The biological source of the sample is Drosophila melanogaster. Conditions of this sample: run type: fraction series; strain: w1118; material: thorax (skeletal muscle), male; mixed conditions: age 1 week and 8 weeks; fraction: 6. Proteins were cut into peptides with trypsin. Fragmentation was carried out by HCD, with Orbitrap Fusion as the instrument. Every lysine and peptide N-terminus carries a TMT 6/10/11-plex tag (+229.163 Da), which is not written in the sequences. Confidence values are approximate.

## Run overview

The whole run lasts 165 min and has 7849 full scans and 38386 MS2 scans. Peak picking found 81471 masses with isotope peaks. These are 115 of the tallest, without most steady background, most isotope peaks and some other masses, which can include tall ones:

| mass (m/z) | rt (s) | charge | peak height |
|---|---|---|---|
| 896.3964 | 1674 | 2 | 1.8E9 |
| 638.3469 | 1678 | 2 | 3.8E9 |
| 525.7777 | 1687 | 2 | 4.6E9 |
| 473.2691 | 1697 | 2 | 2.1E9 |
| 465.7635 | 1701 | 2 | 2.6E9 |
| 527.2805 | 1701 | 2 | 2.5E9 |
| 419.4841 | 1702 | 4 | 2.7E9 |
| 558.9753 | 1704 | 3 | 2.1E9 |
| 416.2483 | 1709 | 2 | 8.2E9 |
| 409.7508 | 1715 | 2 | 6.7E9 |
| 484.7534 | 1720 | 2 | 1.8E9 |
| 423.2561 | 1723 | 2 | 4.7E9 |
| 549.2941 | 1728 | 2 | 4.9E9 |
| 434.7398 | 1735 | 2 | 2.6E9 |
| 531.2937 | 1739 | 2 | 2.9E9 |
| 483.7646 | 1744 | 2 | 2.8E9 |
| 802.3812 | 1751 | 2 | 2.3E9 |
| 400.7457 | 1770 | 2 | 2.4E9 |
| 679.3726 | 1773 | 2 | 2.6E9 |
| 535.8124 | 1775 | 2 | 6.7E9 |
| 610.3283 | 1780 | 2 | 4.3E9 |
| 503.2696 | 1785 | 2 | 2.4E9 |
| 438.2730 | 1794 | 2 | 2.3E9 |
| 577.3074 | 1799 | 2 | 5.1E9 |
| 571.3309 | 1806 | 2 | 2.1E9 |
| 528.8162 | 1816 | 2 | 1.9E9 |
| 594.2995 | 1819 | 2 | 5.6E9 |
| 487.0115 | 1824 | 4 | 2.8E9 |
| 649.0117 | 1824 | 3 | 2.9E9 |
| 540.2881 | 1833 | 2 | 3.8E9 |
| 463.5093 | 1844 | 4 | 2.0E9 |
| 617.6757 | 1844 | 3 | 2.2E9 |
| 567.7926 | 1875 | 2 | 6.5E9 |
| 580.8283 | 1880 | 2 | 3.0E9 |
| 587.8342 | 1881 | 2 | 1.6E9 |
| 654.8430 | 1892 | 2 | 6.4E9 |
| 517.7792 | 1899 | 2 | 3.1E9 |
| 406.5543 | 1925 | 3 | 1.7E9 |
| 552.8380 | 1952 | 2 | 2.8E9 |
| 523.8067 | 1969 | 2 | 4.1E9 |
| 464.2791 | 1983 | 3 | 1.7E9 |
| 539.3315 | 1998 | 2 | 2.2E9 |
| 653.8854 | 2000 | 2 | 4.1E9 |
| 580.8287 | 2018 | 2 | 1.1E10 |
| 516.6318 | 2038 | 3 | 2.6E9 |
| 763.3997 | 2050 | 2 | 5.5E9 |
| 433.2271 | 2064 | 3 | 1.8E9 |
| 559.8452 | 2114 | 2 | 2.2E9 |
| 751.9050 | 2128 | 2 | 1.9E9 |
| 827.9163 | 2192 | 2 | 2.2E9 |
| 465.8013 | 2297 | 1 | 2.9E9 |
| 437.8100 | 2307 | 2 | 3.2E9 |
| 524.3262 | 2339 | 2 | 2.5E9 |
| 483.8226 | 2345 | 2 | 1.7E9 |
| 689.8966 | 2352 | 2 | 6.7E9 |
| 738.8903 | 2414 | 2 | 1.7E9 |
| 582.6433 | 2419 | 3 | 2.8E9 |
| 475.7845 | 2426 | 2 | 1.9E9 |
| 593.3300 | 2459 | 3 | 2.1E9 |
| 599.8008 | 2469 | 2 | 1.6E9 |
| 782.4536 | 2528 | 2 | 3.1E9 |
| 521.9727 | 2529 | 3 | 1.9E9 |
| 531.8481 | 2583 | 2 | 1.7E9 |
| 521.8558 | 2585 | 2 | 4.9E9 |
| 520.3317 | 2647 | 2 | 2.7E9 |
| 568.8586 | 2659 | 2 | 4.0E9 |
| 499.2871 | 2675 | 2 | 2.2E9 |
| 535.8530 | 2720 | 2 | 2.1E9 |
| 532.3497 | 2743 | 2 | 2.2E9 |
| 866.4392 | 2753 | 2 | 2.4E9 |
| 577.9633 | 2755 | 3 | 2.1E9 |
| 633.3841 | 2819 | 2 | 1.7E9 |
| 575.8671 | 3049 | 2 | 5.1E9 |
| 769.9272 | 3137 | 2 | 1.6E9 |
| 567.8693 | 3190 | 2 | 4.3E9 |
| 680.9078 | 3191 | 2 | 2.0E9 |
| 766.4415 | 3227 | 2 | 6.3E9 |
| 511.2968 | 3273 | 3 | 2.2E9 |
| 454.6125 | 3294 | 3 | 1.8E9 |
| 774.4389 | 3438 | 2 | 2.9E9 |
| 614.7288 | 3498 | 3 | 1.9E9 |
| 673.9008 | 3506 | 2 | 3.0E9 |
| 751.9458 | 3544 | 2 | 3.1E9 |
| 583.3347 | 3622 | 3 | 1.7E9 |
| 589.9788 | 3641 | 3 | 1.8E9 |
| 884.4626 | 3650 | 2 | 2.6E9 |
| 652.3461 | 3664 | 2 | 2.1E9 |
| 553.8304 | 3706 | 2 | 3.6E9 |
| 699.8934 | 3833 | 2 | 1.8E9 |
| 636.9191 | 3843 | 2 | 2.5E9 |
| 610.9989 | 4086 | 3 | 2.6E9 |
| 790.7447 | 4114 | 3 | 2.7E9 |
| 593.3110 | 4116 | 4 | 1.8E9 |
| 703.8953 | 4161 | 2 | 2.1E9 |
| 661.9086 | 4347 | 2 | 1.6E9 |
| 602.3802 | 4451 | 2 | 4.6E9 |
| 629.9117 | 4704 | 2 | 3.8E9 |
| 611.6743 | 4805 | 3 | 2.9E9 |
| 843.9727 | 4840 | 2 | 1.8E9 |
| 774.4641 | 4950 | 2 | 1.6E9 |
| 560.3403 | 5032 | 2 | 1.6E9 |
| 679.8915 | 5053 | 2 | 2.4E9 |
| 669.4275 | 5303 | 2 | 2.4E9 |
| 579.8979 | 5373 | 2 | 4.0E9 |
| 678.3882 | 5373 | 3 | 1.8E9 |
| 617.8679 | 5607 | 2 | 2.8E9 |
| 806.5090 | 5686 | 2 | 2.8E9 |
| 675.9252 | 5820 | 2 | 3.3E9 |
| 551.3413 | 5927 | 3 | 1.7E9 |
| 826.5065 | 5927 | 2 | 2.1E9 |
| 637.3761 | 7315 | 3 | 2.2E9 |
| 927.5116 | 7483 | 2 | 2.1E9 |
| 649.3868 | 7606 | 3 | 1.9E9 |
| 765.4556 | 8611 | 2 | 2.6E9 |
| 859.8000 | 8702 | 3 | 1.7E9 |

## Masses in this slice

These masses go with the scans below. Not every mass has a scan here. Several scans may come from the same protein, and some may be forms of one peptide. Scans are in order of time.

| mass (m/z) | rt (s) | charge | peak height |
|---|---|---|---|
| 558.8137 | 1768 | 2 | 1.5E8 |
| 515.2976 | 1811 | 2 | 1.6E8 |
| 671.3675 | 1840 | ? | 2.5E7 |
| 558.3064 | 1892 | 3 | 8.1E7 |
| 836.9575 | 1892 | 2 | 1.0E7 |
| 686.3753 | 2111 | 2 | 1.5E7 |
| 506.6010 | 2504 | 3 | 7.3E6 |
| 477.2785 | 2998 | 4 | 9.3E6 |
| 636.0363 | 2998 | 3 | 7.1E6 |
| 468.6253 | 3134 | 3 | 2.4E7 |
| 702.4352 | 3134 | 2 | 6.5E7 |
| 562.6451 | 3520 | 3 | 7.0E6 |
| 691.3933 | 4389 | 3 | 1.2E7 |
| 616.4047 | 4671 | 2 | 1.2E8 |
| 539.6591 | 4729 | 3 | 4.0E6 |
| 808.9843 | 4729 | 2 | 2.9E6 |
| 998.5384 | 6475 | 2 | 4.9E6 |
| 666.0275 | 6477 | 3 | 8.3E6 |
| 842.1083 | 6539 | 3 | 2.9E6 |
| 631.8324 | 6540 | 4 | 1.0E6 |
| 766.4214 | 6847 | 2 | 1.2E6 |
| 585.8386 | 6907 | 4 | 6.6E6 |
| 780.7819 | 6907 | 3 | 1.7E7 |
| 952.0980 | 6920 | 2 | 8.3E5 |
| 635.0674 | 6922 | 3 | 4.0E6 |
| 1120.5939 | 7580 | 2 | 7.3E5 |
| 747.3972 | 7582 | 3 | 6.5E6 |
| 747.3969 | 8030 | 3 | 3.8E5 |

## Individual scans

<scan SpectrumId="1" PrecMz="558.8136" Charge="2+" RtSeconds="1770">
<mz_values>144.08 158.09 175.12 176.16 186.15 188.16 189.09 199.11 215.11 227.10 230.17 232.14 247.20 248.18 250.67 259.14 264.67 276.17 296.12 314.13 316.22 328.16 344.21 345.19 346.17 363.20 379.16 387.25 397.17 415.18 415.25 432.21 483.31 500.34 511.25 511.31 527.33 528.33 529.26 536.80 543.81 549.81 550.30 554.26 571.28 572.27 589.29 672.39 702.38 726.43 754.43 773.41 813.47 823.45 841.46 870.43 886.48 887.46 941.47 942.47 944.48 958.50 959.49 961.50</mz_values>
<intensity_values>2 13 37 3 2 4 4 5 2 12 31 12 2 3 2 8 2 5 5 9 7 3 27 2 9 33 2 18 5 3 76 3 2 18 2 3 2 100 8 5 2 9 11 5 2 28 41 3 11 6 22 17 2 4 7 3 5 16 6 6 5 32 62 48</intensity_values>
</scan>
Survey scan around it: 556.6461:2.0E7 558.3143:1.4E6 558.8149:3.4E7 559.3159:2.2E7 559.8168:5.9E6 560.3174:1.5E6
Potential peptides:
* NAIPESTR, 99%
Fragment assignments:
- y1-17, 158.09
- y1, 175.12
- internal ST, 189.09
- internal PE-28, 199.11
- internal PE, 227.10
- tag ion, 230.17
- y2-17, 259.14
- y2, 276.17
- internal PES-18, 296.12
- internal PES, 314.13
- a1, 316.22
- b1, 344.21
- y3-18, 345.19
- y3-17, 346.17
- y3, 363.20
- a2, 387.25
- internal PEST, 415.18
- b2, 415.25
- a3, 500.34
- b3-17, 511.31
- b3, 528.33
- parent-18^2, 549.81
- parent-17^2, 550.30
- y5-18, 571.28
- y5-17, 572.27
- y5, 589.29
- y6, 702.38
- a5, 726.43
- b5, 754.43
- y7, 773.41
- a6, 813.47
- b6-18, 823.45
- b6, 841.46

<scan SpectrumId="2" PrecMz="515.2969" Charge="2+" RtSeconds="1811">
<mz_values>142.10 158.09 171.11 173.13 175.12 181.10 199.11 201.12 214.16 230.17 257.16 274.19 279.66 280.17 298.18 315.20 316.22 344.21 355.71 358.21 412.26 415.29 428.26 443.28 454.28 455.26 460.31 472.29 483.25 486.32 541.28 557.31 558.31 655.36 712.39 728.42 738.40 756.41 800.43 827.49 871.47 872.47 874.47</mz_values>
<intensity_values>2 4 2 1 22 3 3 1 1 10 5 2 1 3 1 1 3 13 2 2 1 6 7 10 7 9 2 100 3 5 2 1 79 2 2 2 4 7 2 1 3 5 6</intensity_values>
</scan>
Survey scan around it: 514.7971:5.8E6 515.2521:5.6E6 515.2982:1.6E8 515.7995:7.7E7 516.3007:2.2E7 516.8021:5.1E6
Potential peptides:
* NVDPTVR, 99%
Fragment assignments:
- y1-17, 158.09
- internal PT-28, 171.11
- internal TV-28, 173.13
- y1, 175.12
- internal PT-18, 181.10
- internal PT, 199.11
- internal TV, 201.12
- tag ion, 230.17
- y2-17, 257.16
- y2, 274.19
- internal PTV-18, 280.17
- internal PTV, 298.18
- a1, 316.22
- b1, 344.21
- y3-17, 358.21
- a2, 415.29
- b2, 443.28
- y4-18, 454.28
- y4-17, 455.26
- y4, 472.29
- b3-17, 541.28
- b3, 558.31
- b4, 655.36
- a5, 728.42
- b5-18, 738.40
- b5, 756.41

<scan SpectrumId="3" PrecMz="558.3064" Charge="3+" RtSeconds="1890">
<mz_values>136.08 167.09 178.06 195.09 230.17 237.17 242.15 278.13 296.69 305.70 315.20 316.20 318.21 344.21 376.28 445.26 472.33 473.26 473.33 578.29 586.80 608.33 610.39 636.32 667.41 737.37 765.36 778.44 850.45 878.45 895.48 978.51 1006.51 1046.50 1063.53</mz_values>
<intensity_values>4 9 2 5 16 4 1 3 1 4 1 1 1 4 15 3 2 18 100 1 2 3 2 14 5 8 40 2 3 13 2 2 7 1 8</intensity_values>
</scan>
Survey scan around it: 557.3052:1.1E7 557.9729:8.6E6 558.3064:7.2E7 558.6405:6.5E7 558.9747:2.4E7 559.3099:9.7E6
Potential peptides:
* NEYELQGHPK, 99%
Fragment assignments:
- imm Y, 136.08
- internal GH-28, 167.09
- internal GH, 195.09
- tag ion, 230.17
- y2^2, 237.17
- internal LQ, 242.15
- y3^2, 305.70
- b1, 344.21
- y1, 376.28
- a2, 445.26
- b2, 473.26
- y2, 473.33
- a3, 608.33
- y3, 610.39
- b3, 636.32
- y4, 667.41
- a4, 737.37
- b4, 765.36
- y5-17, 778.44
- a5, 850.45
- b5, 878.45
- a6, 978.51
- b6, 1006.51
- b7-17, 1046.50
- b7, 1063.53

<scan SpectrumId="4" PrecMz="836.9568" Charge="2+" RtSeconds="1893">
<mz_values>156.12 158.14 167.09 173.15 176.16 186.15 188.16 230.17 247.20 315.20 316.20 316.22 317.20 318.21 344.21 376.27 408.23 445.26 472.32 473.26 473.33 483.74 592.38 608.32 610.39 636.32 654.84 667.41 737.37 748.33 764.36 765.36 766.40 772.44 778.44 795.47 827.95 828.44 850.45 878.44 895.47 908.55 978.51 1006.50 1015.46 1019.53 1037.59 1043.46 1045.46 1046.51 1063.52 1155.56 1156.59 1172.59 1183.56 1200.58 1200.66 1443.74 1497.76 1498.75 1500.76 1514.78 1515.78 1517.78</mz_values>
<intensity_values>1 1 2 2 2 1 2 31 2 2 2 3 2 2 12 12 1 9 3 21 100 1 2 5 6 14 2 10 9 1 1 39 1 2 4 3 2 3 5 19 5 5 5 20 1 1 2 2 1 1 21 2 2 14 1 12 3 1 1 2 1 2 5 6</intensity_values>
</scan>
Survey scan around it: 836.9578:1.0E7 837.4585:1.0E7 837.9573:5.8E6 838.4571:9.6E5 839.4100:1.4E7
The same neutral mass as scan 3, in a different charge state and at about the same time. Shared peaks include that scan's b4, b5, b6, b7, y1, y2, y3 and y4.
Potential peptides:
* NEYELQGHPK, 99%
Fragment assignments:
- tag ion, 230.17
- a1, 316.22
- b1, 344.21
- y1, 376.27
- a2, 445.26
- b2, 473.26
- y2, 473.33
- y3-18, 592.38
- a3, 608.32
- y3, 610.39
- b3, 636.32
- y4, 667.41
- a4, 737.37
- b4-17, 748.33
- b4, 765.36
- y5-17, 778.44
- y5, 795.47
- parent-18^2, 827.95
- parent-17^2, 828.44
- a5, 850.45
- b5, 878.44
- y6, 908.55
- a6, 978.51
- b6, 1006.50
- y7, 1037.59
- b7-17, 1046.51
- b7, 1063.52
- a8, 1172.59
- b8-17, 1183.56
- b8, 1200.58
- y8, 1200.66

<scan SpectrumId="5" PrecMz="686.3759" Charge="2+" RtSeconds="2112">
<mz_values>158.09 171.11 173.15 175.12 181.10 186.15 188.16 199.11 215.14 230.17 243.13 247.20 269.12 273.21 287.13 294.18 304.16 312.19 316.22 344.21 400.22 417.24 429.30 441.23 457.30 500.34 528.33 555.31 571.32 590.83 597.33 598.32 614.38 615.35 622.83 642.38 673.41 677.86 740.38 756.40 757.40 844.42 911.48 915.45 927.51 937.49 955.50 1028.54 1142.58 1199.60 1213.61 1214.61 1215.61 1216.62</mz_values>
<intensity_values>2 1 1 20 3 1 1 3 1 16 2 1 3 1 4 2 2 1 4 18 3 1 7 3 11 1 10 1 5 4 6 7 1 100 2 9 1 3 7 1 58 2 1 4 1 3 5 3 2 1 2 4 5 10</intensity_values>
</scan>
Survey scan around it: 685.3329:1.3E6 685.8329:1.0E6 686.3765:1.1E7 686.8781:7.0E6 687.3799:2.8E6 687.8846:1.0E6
Potential peptides:
* NIANNIQAER, 90%
Fragment assignments:
- y1-17, 158.09
- y1, 175.12
- tag ion, 230.17
- y2-17, 287.13
- y2, 304.16
- a1, 316.22
- b1, 344.21
- a2, 429.30
- b2, 457.30
- a3, 500.34
- b3, 528.33
- a4, 614.38
- b4, 642.38
- parent-17^2, 677.86

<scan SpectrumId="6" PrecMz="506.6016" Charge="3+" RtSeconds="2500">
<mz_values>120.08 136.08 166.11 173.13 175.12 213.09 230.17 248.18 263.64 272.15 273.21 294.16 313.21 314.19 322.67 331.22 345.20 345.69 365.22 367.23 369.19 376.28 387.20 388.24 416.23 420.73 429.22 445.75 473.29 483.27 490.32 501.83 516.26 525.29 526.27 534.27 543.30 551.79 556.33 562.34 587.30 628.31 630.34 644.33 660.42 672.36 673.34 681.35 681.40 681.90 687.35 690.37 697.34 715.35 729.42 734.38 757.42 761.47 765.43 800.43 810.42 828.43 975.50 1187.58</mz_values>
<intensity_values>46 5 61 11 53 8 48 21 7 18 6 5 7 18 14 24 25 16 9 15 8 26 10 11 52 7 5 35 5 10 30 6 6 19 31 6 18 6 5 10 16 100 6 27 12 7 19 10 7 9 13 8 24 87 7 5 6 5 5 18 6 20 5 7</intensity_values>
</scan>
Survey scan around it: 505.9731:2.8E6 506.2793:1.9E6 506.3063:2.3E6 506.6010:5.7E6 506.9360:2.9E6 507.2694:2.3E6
Potential peptides:
* DAPDSIFPDRR, 99%
Fragment assignments:
- imm F, 120.08
- y2^2, 166.11
- y1, 175.12
- internal PD, 213.09
- tag ion, 230.17
- y4-17^2, 263.64
- y4^2, 272.15
- y2-18, 313.21
- y2-17, 314.19
- y2, 331.22
- b1, 345.20
- y5^2, 345.69
- internal PDR, 369.19
- a2, 388.24
- b2, 416.23
- y3-17, 429.22
- y7^2, 445.75
- internal FPDR, 516.26
- y4-18, 525.29
- y4-17, 526.27
- y4, 543.30
- y9^2, 551.79
- y10^2, 587.30
- b4, 628.31
- y5-18, 672.36
- y5-17, 673.34
- a5, 687.35
- y5, 690.37
- b5-18, 697.34
- b5, 715.35
- a6, 800.43
- b6-18, 810.42
- b6, 828.43
- b7, 975.50
- b9, 1187.58
Probably co-isolated: HYGGLTGLNK (3+), giving y1 376.28, y2 490.32, b4 644.33, y4 660.42, b5 757.42, y5 761.47

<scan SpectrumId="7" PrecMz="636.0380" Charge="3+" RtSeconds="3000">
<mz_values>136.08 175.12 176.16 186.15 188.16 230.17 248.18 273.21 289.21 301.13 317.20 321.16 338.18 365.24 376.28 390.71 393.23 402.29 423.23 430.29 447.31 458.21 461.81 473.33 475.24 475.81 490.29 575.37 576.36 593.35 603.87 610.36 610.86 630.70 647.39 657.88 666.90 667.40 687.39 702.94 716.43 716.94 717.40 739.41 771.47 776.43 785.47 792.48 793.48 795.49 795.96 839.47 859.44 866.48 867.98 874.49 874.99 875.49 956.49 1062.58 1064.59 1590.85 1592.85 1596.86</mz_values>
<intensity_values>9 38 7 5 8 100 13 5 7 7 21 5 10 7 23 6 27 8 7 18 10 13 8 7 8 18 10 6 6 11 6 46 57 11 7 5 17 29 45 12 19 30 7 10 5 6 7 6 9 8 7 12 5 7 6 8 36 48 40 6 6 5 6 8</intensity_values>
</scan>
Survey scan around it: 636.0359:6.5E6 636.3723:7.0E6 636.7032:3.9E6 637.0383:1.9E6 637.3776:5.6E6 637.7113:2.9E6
Potential peptides:
* SIYKPGDLVHYR, 99%
Fragment assignments:
- imm Y, 136.08
- y1, 175.12
- tag ion, 230.17
- a1, 289.21
- b1, 317.20
- y2-17, 321.16
- y2, 338.18
- a2, 402.29
- b2, 430.29
- y3-17, 458.21
- y3, 475.24
- b4^2, 475.81
- b3, 593.35
- b7^2, 610.36
- b7^2 iso1, 610.86
- b8^2, 666.90
- y5, 687.39
- b9^2, 716.43
- b9^2 iso1, 716.94
- y7, 859.44
- y8, 956.49

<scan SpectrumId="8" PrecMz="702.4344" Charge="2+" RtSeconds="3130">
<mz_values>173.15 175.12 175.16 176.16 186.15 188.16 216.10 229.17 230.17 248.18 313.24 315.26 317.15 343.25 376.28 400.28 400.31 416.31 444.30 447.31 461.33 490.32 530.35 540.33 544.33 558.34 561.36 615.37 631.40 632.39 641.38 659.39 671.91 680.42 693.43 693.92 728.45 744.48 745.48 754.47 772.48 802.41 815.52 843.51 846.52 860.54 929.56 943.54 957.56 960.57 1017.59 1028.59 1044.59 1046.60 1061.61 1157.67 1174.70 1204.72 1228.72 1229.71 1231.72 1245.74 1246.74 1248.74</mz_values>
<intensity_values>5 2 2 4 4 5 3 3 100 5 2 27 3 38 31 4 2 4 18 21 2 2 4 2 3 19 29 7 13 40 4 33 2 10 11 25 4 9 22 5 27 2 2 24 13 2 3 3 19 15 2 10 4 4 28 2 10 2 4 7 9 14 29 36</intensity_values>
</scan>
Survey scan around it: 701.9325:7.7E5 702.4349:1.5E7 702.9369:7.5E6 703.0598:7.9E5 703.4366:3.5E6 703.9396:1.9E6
Potential peptides:
* LTNTLANAK, 99%
Fragment assignments:
- internal TN, 216.10
- tag ion, 230.17
- a1, 315.26
- internal TNT, 317.15
- b1, 343.25
- y1, 376.28
- a2, 416.31
- b2, 444.30
- y2, 447.31
- a3, 530.35
- b3-18, 540.33
- y3-17, 544.33
- b3, 558.34
- y3, 561.36
- y4-17, 615.37
- a4, 631.40
- y4, 632.39
- b4-18, 641.38
- b4, 659.39
- parent-18^2, 693.43
- parent-17^2, 693.92
- y5-17, 728.45
- a5, 744.48
- y5, 745.48
- b5-18, 754.47
- b5, 772.48
- a6, 815.52
- b6, 843.51
- y6, 846.52
- a7, 929.56
- y7-17, 943.54
- b7, 957.56
- y7, 960.57
- b8, 1028.59
- y8-17, 1044.59
- y8, 1061.61

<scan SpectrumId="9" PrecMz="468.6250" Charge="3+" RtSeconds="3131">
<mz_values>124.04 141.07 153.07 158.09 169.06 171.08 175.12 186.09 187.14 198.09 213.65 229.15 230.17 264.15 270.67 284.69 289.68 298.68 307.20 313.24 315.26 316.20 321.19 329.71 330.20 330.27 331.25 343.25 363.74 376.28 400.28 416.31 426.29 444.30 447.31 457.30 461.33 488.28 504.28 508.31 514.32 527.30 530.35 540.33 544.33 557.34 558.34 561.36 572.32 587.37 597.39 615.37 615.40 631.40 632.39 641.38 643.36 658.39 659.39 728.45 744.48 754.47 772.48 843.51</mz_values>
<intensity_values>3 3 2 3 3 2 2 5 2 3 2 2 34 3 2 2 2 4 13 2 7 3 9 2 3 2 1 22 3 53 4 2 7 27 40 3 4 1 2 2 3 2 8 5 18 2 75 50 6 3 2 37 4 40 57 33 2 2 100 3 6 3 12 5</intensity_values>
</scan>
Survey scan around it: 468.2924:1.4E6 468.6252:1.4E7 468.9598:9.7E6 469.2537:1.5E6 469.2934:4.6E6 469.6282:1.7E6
The same neutral mass as scan 8, at another charge and at about the same time. The peaks in common include that scan's b3, b4, b5, b6, y1, y2, y3 and y4.
Potential peptides:
* LTNTLANAK, 99%
Fragment assignments:
- internal AN-28, 158.09
- internal AN, 186.09
- tag ion, 230.17
- a1, 315.26
- b1, 343.25
- y1, 376.28
- a2, 416.31
- b2-18, 426.29
- b2, 444.30
- y2, 447.31
- a3, 530.35
- b3-18, 540.33
- y3-17, 544.33
- b3, 558.34
- y3, 561.36
- y4-17, 615.37
- a4, 631.40
- y4, 632.39
- b4-18, 641.38
- b4, 659.39
- y5-17, 728.45
- a5, 744.48
- b5-18, 754.47
- b5, 772.48
- b6, 843.51

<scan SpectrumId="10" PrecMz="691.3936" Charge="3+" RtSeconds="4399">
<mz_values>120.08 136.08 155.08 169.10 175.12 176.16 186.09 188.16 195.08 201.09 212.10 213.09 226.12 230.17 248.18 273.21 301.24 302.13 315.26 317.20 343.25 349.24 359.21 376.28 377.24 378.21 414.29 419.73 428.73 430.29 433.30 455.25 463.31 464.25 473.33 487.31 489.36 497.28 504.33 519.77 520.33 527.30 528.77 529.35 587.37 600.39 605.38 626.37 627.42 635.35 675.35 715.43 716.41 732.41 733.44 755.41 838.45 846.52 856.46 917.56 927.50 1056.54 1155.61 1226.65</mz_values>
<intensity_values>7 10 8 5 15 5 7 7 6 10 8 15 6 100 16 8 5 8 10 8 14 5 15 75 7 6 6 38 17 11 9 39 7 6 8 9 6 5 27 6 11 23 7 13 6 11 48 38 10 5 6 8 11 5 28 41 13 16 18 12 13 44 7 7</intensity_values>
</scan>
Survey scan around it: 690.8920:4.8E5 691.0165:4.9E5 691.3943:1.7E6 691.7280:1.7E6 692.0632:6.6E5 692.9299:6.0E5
Potential peptides:
* EPAVETAEVALQTQK, 99%
Fragment assignments:
- internal PA, 169.10
- internal AE, 201.09
- tag ion, 230.17
- internal ETA, 302.13
- b1, 359.21
- y1, 376.28
- y2-17, 487.31
- y2, 504.33
- b3, 527.30
- y3-18, 587.37
- y3, 605.38
- b4, 626.37
- y4-18, 715.43
- y4-17, 716.41
- y4, 733.44
- b5, 755.41
- b6-18, 838.45
- y5, 846.52
- b6, 856.46
- y6, 917.56
- b7, 927.50
- b8, 1056.54
- b9, 1155.61
- b10, 1226.65

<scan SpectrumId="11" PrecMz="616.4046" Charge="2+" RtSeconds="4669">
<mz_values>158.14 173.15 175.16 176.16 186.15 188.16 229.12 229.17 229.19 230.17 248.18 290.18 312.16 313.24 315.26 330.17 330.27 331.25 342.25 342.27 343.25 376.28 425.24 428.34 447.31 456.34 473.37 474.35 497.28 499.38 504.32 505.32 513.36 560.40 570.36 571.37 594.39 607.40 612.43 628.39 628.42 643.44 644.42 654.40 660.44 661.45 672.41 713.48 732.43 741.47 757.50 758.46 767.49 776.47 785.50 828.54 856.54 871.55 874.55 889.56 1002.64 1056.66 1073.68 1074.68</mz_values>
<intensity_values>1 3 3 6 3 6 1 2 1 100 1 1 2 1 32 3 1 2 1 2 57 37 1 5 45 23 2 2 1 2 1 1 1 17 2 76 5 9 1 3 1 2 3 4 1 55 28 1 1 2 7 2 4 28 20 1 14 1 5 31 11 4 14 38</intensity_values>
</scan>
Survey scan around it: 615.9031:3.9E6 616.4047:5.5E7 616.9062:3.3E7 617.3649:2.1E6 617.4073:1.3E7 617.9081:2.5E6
Potential peptides:
* LLESLAK, 85%
Fragment assignments:
- tag ion, 230.17
- internal LES-18, 312.16
- a1, 315.26
- internal LES, 330.17
- b1, 343.25
- y1, 376.28
- a2, 428.34
- y2, 447.31
- b2, 456.34
- y3, 560.40
- parent-18^2, 607.40
- a4, 644.42
- b4-18, 654.40
- b4, 672.41
- a5, 757.50
- y5-18, 758.46
- b5-18, 767.49
- y5, 776.47
- b5, 785.50
- a6, 828.54
- b6, 856.54
- y6-18, 871.55
- y6, 889.56

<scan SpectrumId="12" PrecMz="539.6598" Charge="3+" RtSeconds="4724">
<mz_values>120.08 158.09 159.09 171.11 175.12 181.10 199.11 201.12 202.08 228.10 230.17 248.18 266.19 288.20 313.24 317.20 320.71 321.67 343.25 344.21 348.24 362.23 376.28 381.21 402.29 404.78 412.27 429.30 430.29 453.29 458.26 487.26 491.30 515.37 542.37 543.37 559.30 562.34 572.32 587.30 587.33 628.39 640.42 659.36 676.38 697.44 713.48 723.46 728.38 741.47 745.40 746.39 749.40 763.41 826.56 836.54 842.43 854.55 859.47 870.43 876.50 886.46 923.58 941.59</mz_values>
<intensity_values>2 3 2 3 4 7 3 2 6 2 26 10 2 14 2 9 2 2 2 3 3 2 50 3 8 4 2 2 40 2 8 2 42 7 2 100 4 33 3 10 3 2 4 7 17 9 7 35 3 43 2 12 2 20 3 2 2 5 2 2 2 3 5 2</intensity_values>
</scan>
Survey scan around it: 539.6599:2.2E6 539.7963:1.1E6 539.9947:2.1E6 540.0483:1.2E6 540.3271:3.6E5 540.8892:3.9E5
Potential peptides:
* SILPTLSNADK, 99%
Fragment assignments:
- internal PT-28, 171.11
- internal PT-18, 181.10
- internal PT, 199.11
- internal LS, 201.12
- internal SN, 202.08
- tag ion, 230.17
- b1, 317.20
- y1, 376.28
- a2, 402.29
- b2-18, 412.27
- b2, 430.29
- y2, 491.30
- a3, 515.37
- b3, 543.37
- y3, 562.34
- b4, 640.42
- y4-17, 659.36
- y4, 676.38
- a5, 713.48
- b5-18, 723.46
- b5, 741.47
- y5-18, 745.40
- y5-17, 746.39
- y5, 763.41
- a6, 826.56
- b6-18, 836.54
- b6, 854.55
- y6-17, 859.47
- y6, 876.50
- b7-18, 923.58
- b7, 941.59

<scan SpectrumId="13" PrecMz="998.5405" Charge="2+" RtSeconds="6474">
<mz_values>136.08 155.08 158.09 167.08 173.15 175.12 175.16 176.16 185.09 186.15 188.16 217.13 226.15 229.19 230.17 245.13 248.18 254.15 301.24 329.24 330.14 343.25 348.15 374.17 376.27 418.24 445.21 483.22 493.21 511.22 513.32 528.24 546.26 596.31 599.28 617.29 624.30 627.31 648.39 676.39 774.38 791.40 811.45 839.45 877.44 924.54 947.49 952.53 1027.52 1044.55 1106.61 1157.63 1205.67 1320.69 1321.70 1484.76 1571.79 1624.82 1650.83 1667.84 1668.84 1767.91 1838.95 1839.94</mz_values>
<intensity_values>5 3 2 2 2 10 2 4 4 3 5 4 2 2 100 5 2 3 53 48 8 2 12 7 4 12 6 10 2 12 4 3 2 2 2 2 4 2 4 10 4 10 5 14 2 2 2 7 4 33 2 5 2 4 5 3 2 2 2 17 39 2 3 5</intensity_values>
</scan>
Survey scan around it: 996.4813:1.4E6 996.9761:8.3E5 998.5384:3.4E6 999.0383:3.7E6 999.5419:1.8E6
Potential peptides:
* VPSYYIPGVPFEATAR, 99%
Fragment assignments:
- imm Y, 136.08
- internal PG, 155.08
- y1-17, 158.09
- internal PS-18, 167.08
- y1, 175.12
- internal PS, 185.09
- internal PF-28, 217.13
- tag ion, 230.17
- internal PF, 245.13
- internal PGV, 254.15
- a1, 301.24
- b1, 329.24
- internal PSY-18, 330.14
- internal PSY, 348.15
- internal PFE, 374.17
- y4, 418.24
- internal PFEA, 445.21
- internal PSYY, 511.22
- b3, 513.32
- internal PFEAT, 546.26
- internal PFEATA, 617.29
- internal PSYYI, 624.30
- internal PGVPFE, 627.31
- a4, 648.39
- b4, 676.39
- y7-17, 774.38
- y7, 791.40
- a5, 811.45
- b5, 839.45
- a6, 924.54
- y9, 947.49
- b6, 952.53
- y10-17, 1027.52
- y10, 1044.55
- b8, 1106.61
- y11, 1157.63
- b9, 1205.67
- y12, 1320.69
- y12 iso1, 1321.70
- y15, 1667.84

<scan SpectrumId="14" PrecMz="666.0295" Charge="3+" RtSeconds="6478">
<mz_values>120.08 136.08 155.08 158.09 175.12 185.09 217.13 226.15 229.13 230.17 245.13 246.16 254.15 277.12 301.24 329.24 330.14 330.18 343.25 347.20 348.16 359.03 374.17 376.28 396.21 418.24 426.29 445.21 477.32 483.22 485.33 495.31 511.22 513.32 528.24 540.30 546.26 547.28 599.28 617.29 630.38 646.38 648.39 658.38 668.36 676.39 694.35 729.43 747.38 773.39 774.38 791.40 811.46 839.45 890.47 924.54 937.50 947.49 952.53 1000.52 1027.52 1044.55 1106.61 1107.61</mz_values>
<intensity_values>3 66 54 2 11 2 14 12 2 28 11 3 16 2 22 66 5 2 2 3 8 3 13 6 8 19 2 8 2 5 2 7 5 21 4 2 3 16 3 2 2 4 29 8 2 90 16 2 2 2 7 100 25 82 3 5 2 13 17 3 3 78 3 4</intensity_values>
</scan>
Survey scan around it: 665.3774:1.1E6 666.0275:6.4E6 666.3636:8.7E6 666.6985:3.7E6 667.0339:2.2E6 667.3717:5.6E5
The same neutral mass as scan 13, at another charge and at about the same time. Shared peaks include that scan's b5, b6, b8, y1, y4, y7, y9 and y10.
Potential peptides:
* VPSYYIPGVPFEATAR, 99%
Fragment assignments:
- imm F, 120.08
- imm Y, 136.08
- internal PG, 155.08
- y1-17, 158.09
- y1, 175.12
- internal PS, 185.09
- internal PF-28, 217.13
- y2-17, 229.13
- tag ion, 230.17
- internal PF, 245.13
- y2, 246.16
- internal PGV, 254.15
- internal FE, 277.12
- a1, 301.24
- b1, 329.24
- internal PSY-18, 330.14
- y3-17, 330.18
- y3, 347.20
- internal PSY, 348.16
- internal PFE, 374.17
- y7^2, 396.21
- y4, 418.24
- b2, 426.29
- internal PFEA, 445.21
- a3, 485.33
- b3-18, 495.31
- internal PSYY, 511.22
- b3, 513.32
- internal PFEAT, 546.26
- y5, 547.28
- internal PFEATA, 617.29
- a4, 648.39
- b4-18, 658.38
- b4, 676.39
- y6, 694.35
- y7-18, 773.39
- y7-17, 774.38
- y7, 791.40
- a5, 811.46
- b5, 839.45
- y8, 890.47
- a6, 924.54
- y9, 947.49
- b6, 952.53
- y10-17, 1027.52
- y10, 1044.55
- b8, 1106.61
- b8 iso1, 1107.61

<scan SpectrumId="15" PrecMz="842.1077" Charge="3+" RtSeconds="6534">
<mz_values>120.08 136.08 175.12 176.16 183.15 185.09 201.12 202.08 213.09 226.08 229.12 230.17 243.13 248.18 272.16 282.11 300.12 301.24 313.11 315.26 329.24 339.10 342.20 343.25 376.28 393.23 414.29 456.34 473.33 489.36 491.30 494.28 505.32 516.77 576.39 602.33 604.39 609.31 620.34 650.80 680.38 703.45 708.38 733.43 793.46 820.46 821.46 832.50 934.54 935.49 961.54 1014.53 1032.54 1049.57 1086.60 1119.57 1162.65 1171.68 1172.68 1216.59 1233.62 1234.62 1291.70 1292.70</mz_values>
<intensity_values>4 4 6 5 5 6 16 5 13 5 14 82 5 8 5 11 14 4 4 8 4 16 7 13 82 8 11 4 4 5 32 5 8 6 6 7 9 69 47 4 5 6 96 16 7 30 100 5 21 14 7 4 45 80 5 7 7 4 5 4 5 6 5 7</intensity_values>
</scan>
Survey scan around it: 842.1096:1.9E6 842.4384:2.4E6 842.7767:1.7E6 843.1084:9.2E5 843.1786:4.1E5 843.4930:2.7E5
Potential peptides:
* YTDVIIDIENSPDSLEDK, 99%
Fragment assignments:
- imm Y, 136.08
- internal SP, 185.09
- internal SL, 201.12
- internal NS, 202.08
- internal PD, 213.09
- internal ID, 229.12
- tag ion, 230.17
- internal IE, 243.13
- internal SPD-18, 282.11
- internal SPD, 300.12
- internal IID, 342.20
- y1, 376.28
- b1, 393.23
- y2, 491.30
- b2, 494.28
- y7^2, 516.77
- y3-18, 602.33
- b3, 609.31
- y3, 620.34
- a4, 680.38
- b4, 708.38
- y4, 733.43
- a5, 793.46
- y5, 820.46
- b5, 821.46
- b6, 934.54
- y6, 935.49
- y7-18, 1014.53
- y7, 1032.54
- b7, 1049.57
- y8, 1119.57
- b8, 1162.65
- y9-17, 1216.59
- y9, 1233.62
- y9 iso1, 1234.62
- b9, 1291.70
- b9 iso1, 1292.70

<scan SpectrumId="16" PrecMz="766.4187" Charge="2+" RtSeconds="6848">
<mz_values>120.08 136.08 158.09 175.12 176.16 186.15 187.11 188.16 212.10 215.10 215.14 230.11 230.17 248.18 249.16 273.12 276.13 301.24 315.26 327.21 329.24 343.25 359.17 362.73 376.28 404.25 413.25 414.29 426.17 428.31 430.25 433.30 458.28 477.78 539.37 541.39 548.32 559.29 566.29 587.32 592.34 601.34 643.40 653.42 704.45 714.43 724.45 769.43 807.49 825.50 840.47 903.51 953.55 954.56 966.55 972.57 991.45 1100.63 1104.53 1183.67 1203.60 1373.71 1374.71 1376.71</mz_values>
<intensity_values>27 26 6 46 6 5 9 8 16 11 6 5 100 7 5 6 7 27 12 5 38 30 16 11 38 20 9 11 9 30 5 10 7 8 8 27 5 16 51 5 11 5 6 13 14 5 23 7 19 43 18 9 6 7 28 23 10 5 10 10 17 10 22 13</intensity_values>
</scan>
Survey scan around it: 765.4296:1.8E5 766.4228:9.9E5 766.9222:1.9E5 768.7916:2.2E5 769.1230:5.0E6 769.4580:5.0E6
Potential peptides:
* VVIYFDYLDR, 99%
Fragment assignments:
- imm F, 120.08
- imm Y, 136.08
- y1-17, 158.09
- y1, 175.12
- tag ion, 230.17
- y2-17, 273.12
- a1, 301.24
- b1, 329.24
- internal YFD, 426.17
- b2, 428.31
- b3, 541.39
- y4, 566.29
- b4, 704.45
- b6, 966.55
- y7, 991.45
- y8, 1104.53
- y9, 1203.60

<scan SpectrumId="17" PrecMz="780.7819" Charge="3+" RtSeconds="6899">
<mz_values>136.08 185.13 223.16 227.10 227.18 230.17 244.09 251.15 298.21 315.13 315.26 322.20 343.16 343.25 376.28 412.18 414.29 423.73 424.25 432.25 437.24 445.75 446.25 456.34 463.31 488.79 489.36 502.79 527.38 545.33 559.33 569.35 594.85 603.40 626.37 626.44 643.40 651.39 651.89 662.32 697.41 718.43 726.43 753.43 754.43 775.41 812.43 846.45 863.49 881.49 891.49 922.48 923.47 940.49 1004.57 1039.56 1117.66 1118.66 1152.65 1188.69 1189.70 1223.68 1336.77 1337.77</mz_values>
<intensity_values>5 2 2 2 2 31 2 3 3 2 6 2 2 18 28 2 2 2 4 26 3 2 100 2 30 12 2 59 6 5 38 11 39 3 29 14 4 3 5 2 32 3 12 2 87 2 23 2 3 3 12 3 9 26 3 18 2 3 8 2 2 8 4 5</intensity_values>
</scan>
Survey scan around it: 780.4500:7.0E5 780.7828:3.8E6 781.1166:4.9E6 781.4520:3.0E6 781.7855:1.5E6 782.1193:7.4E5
Potential peptides:
* LPEGQHLLALVQDAYSK, 99%
Fragment assignments:
- imm Y, 136.08
- internal LA, 185.13
- y2-18^2, 223.16
- internal PE, 227.10
- internal LL, 227.18
- tag ion, 230.17
- internal QD, 244.09
- internal HL, 251.15
- internal LLA, 298.21
- internal EGQ, 315.13
- a1, 315.26
- internal VQD, 343.16
- b1, 343.25
- y1, 376.28
- internal PEGQ, 412.18
- b6-18^2, 437.24
- b6^2, 446.25
- y2, 463.31
- b7^2, 502.79
- b8^2, 559.33
- b3, 569.35
- b9^2, 594.85
- b4, 626.37
- b10^2, 651.39
- b10^2 iso1, 651.89
- internal PEGQHL, 662.32
- y4, 697.41
- a5, 726.43
- b5, 754.43
- y5, 812.43
- a6, 863.49
- b6, 891.49
- y6-18, 922.48
- y6-17, 923.47
- y6, 940.49
- b7, 1004.57
- y7, 1039.56
- b8, 1117.66
- b8 iso1, 1118.66
- y8, 1152.65
- b9, 1188.69
- b9 iso1, 1189.70
- y9, 1223.68
- y10, 1336.77
- y10 iso1, 1337.77

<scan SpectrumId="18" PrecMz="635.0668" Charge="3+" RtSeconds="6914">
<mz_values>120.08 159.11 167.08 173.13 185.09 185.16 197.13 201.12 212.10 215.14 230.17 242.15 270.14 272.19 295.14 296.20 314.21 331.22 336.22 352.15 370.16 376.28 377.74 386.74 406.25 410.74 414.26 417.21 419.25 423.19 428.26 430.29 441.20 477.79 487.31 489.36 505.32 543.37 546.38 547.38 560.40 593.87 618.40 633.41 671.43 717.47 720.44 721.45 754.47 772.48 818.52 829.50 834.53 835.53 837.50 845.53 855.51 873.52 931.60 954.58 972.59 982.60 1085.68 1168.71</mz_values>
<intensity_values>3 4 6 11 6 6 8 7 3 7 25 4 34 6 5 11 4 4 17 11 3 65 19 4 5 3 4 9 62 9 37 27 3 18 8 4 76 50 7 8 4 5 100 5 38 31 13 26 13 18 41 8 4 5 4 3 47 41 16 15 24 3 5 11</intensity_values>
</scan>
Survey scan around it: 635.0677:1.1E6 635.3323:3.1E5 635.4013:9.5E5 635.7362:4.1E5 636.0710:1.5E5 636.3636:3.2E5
Potential peptides:
* TVIQTTVITVIEK, 99%
Fragment assignments:
- internal TV-28, 173.13
- internal IT-18, 197.13
- internal TV, 201.12
- internal IT, 215.14
- tag ion, 230.17
- internal IQ, 242.15
- internal TVI-18, 296.20
- internal TVI, 314.21
- b1, 331.22
- y1, 376.28
- b2, 430.29
- y2-18, 487.31
- y2, 505.32
- b3, 543.37
- y3, 618.40
- b4, 671.43
- y4, 717.47
- b5-18, 754.47
- b5, 772.48
- y5, 818.52
- a6, 845.53
- b6-18, 855.51
- b6, 873.52
- y6, 931.60
- b7-18, 954.58
- b7, 972.59
- b8, 1085.68
- b9-18, 1168.71

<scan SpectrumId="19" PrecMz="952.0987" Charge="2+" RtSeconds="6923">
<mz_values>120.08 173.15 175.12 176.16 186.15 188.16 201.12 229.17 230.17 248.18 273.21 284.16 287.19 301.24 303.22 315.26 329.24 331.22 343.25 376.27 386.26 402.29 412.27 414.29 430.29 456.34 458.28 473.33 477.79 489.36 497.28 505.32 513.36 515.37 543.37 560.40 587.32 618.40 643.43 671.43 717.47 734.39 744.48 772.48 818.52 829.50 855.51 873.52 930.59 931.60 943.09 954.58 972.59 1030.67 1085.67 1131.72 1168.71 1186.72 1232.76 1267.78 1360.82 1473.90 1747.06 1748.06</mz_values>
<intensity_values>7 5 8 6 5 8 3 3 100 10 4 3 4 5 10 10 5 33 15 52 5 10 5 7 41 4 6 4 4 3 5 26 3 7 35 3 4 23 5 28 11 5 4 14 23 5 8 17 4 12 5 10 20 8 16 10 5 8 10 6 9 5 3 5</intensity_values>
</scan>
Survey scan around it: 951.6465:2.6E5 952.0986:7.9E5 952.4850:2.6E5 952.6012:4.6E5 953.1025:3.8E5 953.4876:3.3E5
The same neutral mass as scan 18, in a different charge state and at about the same time. Recurring here: scan 18's b7, b8, y1, y2, y3, y4, y5 and y6.
Potential peptides:
* TVIQTTVITVIEK, 99%
Fragment assignments:
- internal TV, 201.12
- tag ion, 230.17
- a1, 303.22
- b1, 331.22
- y1, 376.27
- a2, 402.29
- b2-18, 412.27
- b2, 430.29
- y2, 505.32
- a3, 515.37
- b3, 543.37
- y3, 618.40
- a4, 643.43
- b4, 671.43
- y4, 717.47
- a5, 744.48
- b5, 772.48
- y5, 818.52
- b6-18, 855.51
- b6, 873.52
- y6, 931.60
- parent-18^2, 943.09
- b7-18, 954.58
- b7, 972.59
- y7, 1030.67
- b8, 1085.67
- y8, 1131.72
- b9-18, 1168.71
- b9, 1186.72
- y9, 1232.76
- b10-18, 1267.78
- y10, 1360.82
- y11, 1473.90

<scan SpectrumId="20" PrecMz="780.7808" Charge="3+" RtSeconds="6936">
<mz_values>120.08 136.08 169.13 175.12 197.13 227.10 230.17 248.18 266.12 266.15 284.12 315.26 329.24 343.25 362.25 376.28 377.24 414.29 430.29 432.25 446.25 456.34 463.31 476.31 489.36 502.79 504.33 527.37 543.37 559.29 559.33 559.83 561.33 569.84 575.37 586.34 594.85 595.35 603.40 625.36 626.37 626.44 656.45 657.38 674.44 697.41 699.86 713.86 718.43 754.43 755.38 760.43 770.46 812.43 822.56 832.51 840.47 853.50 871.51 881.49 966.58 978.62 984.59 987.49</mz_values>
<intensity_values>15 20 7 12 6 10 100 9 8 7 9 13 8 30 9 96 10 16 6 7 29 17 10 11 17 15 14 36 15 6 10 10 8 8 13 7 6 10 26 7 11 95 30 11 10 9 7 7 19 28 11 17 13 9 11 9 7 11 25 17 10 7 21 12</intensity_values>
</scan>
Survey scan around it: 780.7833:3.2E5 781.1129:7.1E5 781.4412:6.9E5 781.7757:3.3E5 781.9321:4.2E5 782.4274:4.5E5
Same precursor as scan 17. Recurring here: scan 17's b6^2, b7^2, b8^2, b9^2, y1, y2, y4 and y5.
Potential peptides:
* LPEGQHLLALVQDAYSK, 99%
Fragment assignments:
- imm Y, 136.08
- tag ion, 230.17
- internal PEG, 284.12
- a1, 315.26
- b1, 343.25
- y1, 376.28
- b6^2, 446.25
- y2, 463.31
- b7^2, 502.79
- b8^2, 559.33
- b8^2 iso1, 559.83
- b9-17^2, 586.34
- b9^2, 594.85
- b4, 626.37
- y4, 697.41
- b5, 754.43
- y5, 812.43

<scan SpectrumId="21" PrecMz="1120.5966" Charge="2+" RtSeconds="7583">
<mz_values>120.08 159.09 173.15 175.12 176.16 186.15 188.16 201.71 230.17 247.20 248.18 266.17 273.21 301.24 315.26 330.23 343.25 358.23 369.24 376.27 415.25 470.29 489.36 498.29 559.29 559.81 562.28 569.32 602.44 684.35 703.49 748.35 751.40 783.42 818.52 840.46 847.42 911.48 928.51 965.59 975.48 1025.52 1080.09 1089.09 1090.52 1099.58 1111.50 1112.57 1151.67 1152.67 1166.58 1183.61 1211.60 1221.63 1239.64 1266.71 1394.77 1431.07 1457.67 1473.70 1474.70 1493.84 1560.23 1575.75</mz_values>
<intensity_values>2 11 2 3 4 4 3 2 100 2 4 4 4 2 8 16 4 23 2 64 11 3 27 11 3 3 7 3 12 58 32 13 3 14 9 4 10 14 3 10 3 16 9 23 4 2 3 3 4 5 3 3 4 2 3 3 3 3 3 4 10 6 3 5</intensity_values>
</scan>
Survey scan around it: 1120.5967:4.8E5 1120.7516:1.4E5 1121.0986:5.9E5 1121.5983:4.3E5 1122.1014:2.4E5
Potential peptides:
* QGM[Oxidation]ADVQNWFDTLIK, 99%
Fragment assignments:
- imm F, 120.08
- imm W, 159.09
- tag ion, 230.17
- a1, 330.23
- b1, 358.23
- y1, 376.27
- b2, 415.25
- y2, 489.36
- b3-64, 498.29
- b3, 562.28
- b4-64, 569.32
- y3, 602.44
- b5-64, 684.35
- y4, 703.49
- b5, 748.35
- b6-64, 783.42
- y5, 818.52
- b6, 847.42
- b7-64, 911.48
- y6, 965.59
- b7, 975.48
- b8-64, 1025.52
- y7, 1151.67
- y7 iso1, 1152.67
- b9-64, 1211.60
- b11-64, 1473.70

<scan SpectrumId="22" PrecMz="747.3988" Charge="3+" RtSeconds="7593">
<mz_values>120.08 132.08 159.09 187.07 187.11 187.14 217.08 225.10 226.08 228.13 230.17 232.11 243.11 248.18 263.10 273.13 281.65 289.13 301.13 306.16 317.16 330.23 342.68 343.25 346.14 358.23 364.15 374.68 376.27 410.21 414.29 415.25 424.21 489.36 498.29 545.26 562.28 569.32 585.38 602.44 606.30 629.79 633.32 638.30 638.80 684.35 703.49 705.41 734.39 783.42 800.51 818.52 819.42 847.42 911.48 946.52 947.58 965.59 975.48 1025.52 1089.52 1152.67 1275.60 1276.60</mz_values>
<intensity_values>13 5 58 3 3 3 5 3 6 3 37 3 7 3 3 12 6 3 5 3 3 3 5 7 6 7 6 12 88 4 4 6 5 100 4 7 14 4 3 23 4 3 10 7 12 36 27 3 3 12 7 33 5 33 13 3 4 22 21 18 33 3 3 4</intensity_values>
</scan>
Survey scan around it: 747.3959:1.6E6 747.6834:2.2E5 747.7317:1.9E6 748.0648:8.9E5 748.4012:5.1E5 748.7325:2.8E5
The same neutral mass as scan 21, at another charge and at about the same time. Recurring here: scan 21's b6, b7, y1, y2, y3, y4, y5 and y6.
Potential peptides:
* QGM[Oxidation]ADVQNWFDTLIK, 99%
Fragment assignments:
- imm F, 120.08
- imm W, 159.09
- internal AD, 187.07
- internal DT, 217.08
- internal VQ, 228.13
- tag ion, 230.17
- internal QN, 243.11
- internal FD, 263.10
- internal NW-28, 273.13
- internal NW, 301.13
- a1, 330.23
- internal FDT-18, 346.14
- b1, 358.23
- internal FDT, 364.15
- y1, 376.27
- b2, 415.25
- y2, 489.36
- b3-64, 498.29
- b3-17, 545.26
- b3, 562.28
- b4-64, 569.32
- y3, 602.44
- b4, 633.32
- b5-64, 684.35
- y4, 703.49
- b6-64, 783.42
- y5-18, 800.51
- y5, 818.52
- a6, 819.42
- b6, 847.42
- b7-64, 911.48
- y6-18, 947.58
- y6, 965.59
- b7, 975.48
- b8-64, 1025.52
- b8, 1089.52
- b9, 1275.60
- b9 iso1, 1276.60

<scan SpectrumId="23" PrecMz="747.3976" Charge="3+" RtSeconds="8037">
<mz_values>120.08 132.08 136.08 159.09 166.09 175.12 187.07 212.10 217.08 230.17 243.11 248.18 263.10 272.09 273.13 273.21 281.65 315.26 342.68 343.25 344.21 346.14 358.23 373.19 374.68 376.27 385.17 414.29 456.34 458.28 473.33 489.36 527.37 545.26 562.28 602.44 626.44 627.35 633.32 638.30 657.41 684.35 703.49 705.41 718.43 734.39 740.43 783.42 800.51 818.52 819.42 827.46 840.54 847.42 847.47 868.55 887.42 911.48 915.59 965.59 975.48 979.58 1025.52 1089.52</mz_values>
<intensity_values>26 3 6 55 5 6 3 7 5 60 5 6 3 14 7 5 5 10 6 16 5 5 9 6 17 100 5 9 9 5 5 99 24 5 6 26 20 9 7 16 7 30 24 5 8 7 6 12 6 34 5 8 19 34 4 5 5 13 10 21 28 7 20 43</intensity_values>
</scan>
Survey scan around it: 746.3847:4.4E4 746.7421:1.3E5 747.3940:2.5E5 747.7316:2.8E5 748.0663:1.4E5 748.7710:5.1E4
The same precursor as scan 22, but 7 min later. Shared peaks include scan 22's b7, b8, y1, y2, y3, y4, y5 and y6.
Potential peptides:
* QGM[Oxidation]ADVQNWFDTLIK, 99%
Fragment assignments:
- imm F, 120.08
- imm W, 159.09
- internal AD, 187.07
- internal DT, 217.08
- tag ion, 230.17
- internal QN, 243.11
- internal FD, 263.10
- b1, 358.23
- y1, 376.27
- y2, 489.36
- b3-17, 545.26
- b3, 562.28
- y3, 602.44
- b4, 633.32
- b5-64, 684.35
- y4, 703.49
- b6-64, 783.42
- y5-18, 800.51
- y5, 818.52
- a6, 819.42
- b6, 847.42
- b7-64, 911.48
- y6, 965.59
- b7, 975.48
- b8-64, 1025.52
- b8, 1089.52

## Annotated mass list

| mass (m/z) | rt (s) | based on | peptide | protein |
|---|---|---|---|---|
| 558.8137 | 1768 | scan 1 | NAIPESTR | Tep3 |
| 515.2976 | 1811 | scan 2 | NVDPTVR | Msp300 |
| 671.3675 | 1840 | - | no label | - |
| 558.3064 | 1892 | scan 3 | NEYELQGHPK | Msp300 |
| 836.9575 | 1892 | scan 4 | NEYELQGHPK | Msp300 |
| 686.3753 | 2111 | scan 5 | NIANNIQAER | Msp300 |
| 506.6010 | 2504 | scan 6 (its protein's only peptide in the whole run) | DAPDSIFPDRR | nompA (rests on one peptide) |
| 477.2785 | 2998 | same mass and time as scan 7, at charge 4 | SIYKPGDLVHYR | Tep3 |
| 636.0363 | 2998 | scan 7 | SIYKPGDLVHYR | Tep3 |
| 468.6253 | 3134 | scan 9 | LTNTLANAK | Msp300 |
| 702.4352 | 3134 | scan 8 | LTNTLANAK | Msp300 |
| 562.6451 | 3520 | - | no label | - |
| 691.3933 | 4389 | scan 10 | EPAVETAEVALQTQK | Msp300 |
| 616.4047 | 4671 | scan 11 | LLESLAK | Msp300 |
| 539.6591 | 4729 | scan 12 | SILPTLSNADK | Msp300 |
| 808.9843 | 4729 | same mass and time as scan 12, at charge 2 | SILPTLSNADK | Msp300 |
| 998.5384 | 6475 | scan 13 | VPSYYIPGVPFEATAR | Tep3 |
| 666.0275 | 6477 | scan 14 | VPSYYIPGVPFEATAR | Tep3 |
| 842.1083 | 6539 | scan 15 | YTDVIIDIENSPDSLEDK | Msp300 |
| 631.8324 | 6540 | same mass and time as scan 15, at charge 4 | YTDVIIDIENSPDSLEDK | Msp300 |
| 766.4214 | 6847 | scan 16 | VVIYFDYLDR | Tep3 |
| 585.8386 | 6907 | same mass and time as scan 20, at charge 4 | LPEGQHLLALVQDAYSK | Msp300 |
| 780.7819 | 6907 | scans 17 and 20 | LPEGQHLLALVQDAYSK | Msp300 |
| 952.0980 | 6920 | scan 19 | TVIQTTVITVIEK | Msp300 |
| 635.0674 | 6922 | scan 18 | TVIQTTVITVIEK | Msp300 |
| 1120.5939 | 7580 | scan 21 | QGM[Oxidation]ADVQNWFDTLIK | Msp300 |
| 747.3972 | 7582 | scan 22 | QGM[Oxidation]ADVQNWFDTLIK | Msp300 |
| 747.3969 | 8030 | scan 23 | QGM[Oxidation]ADVQNWFDTLIK | Msp300 |

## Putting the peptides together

- Scans 1, 7, 13, 14 and 16: 4 peptides of TEP1-F (Tep3, Q9NFV6). These scans cover residues 131-142, 345-360, 895-902 and 1354-1363 of its 1469 residues.
- Scans 2, 3, 4, 5, 8, 9, 10, 11, 12, 15, 17, 18, 19, 20, 21, 22 and 23: 11 peptides of Muscle-specific protein 300 kDa (Msp300, M9MRD1). These scans cover residues 6261-6277, 6528-6534, 6822-6836, 6861-6870, 7208-7218, 7365-7382, 7646-7654, 7795-7801, 8652-8666, 10036-10048 and 10225-10234 of its 12345 residues.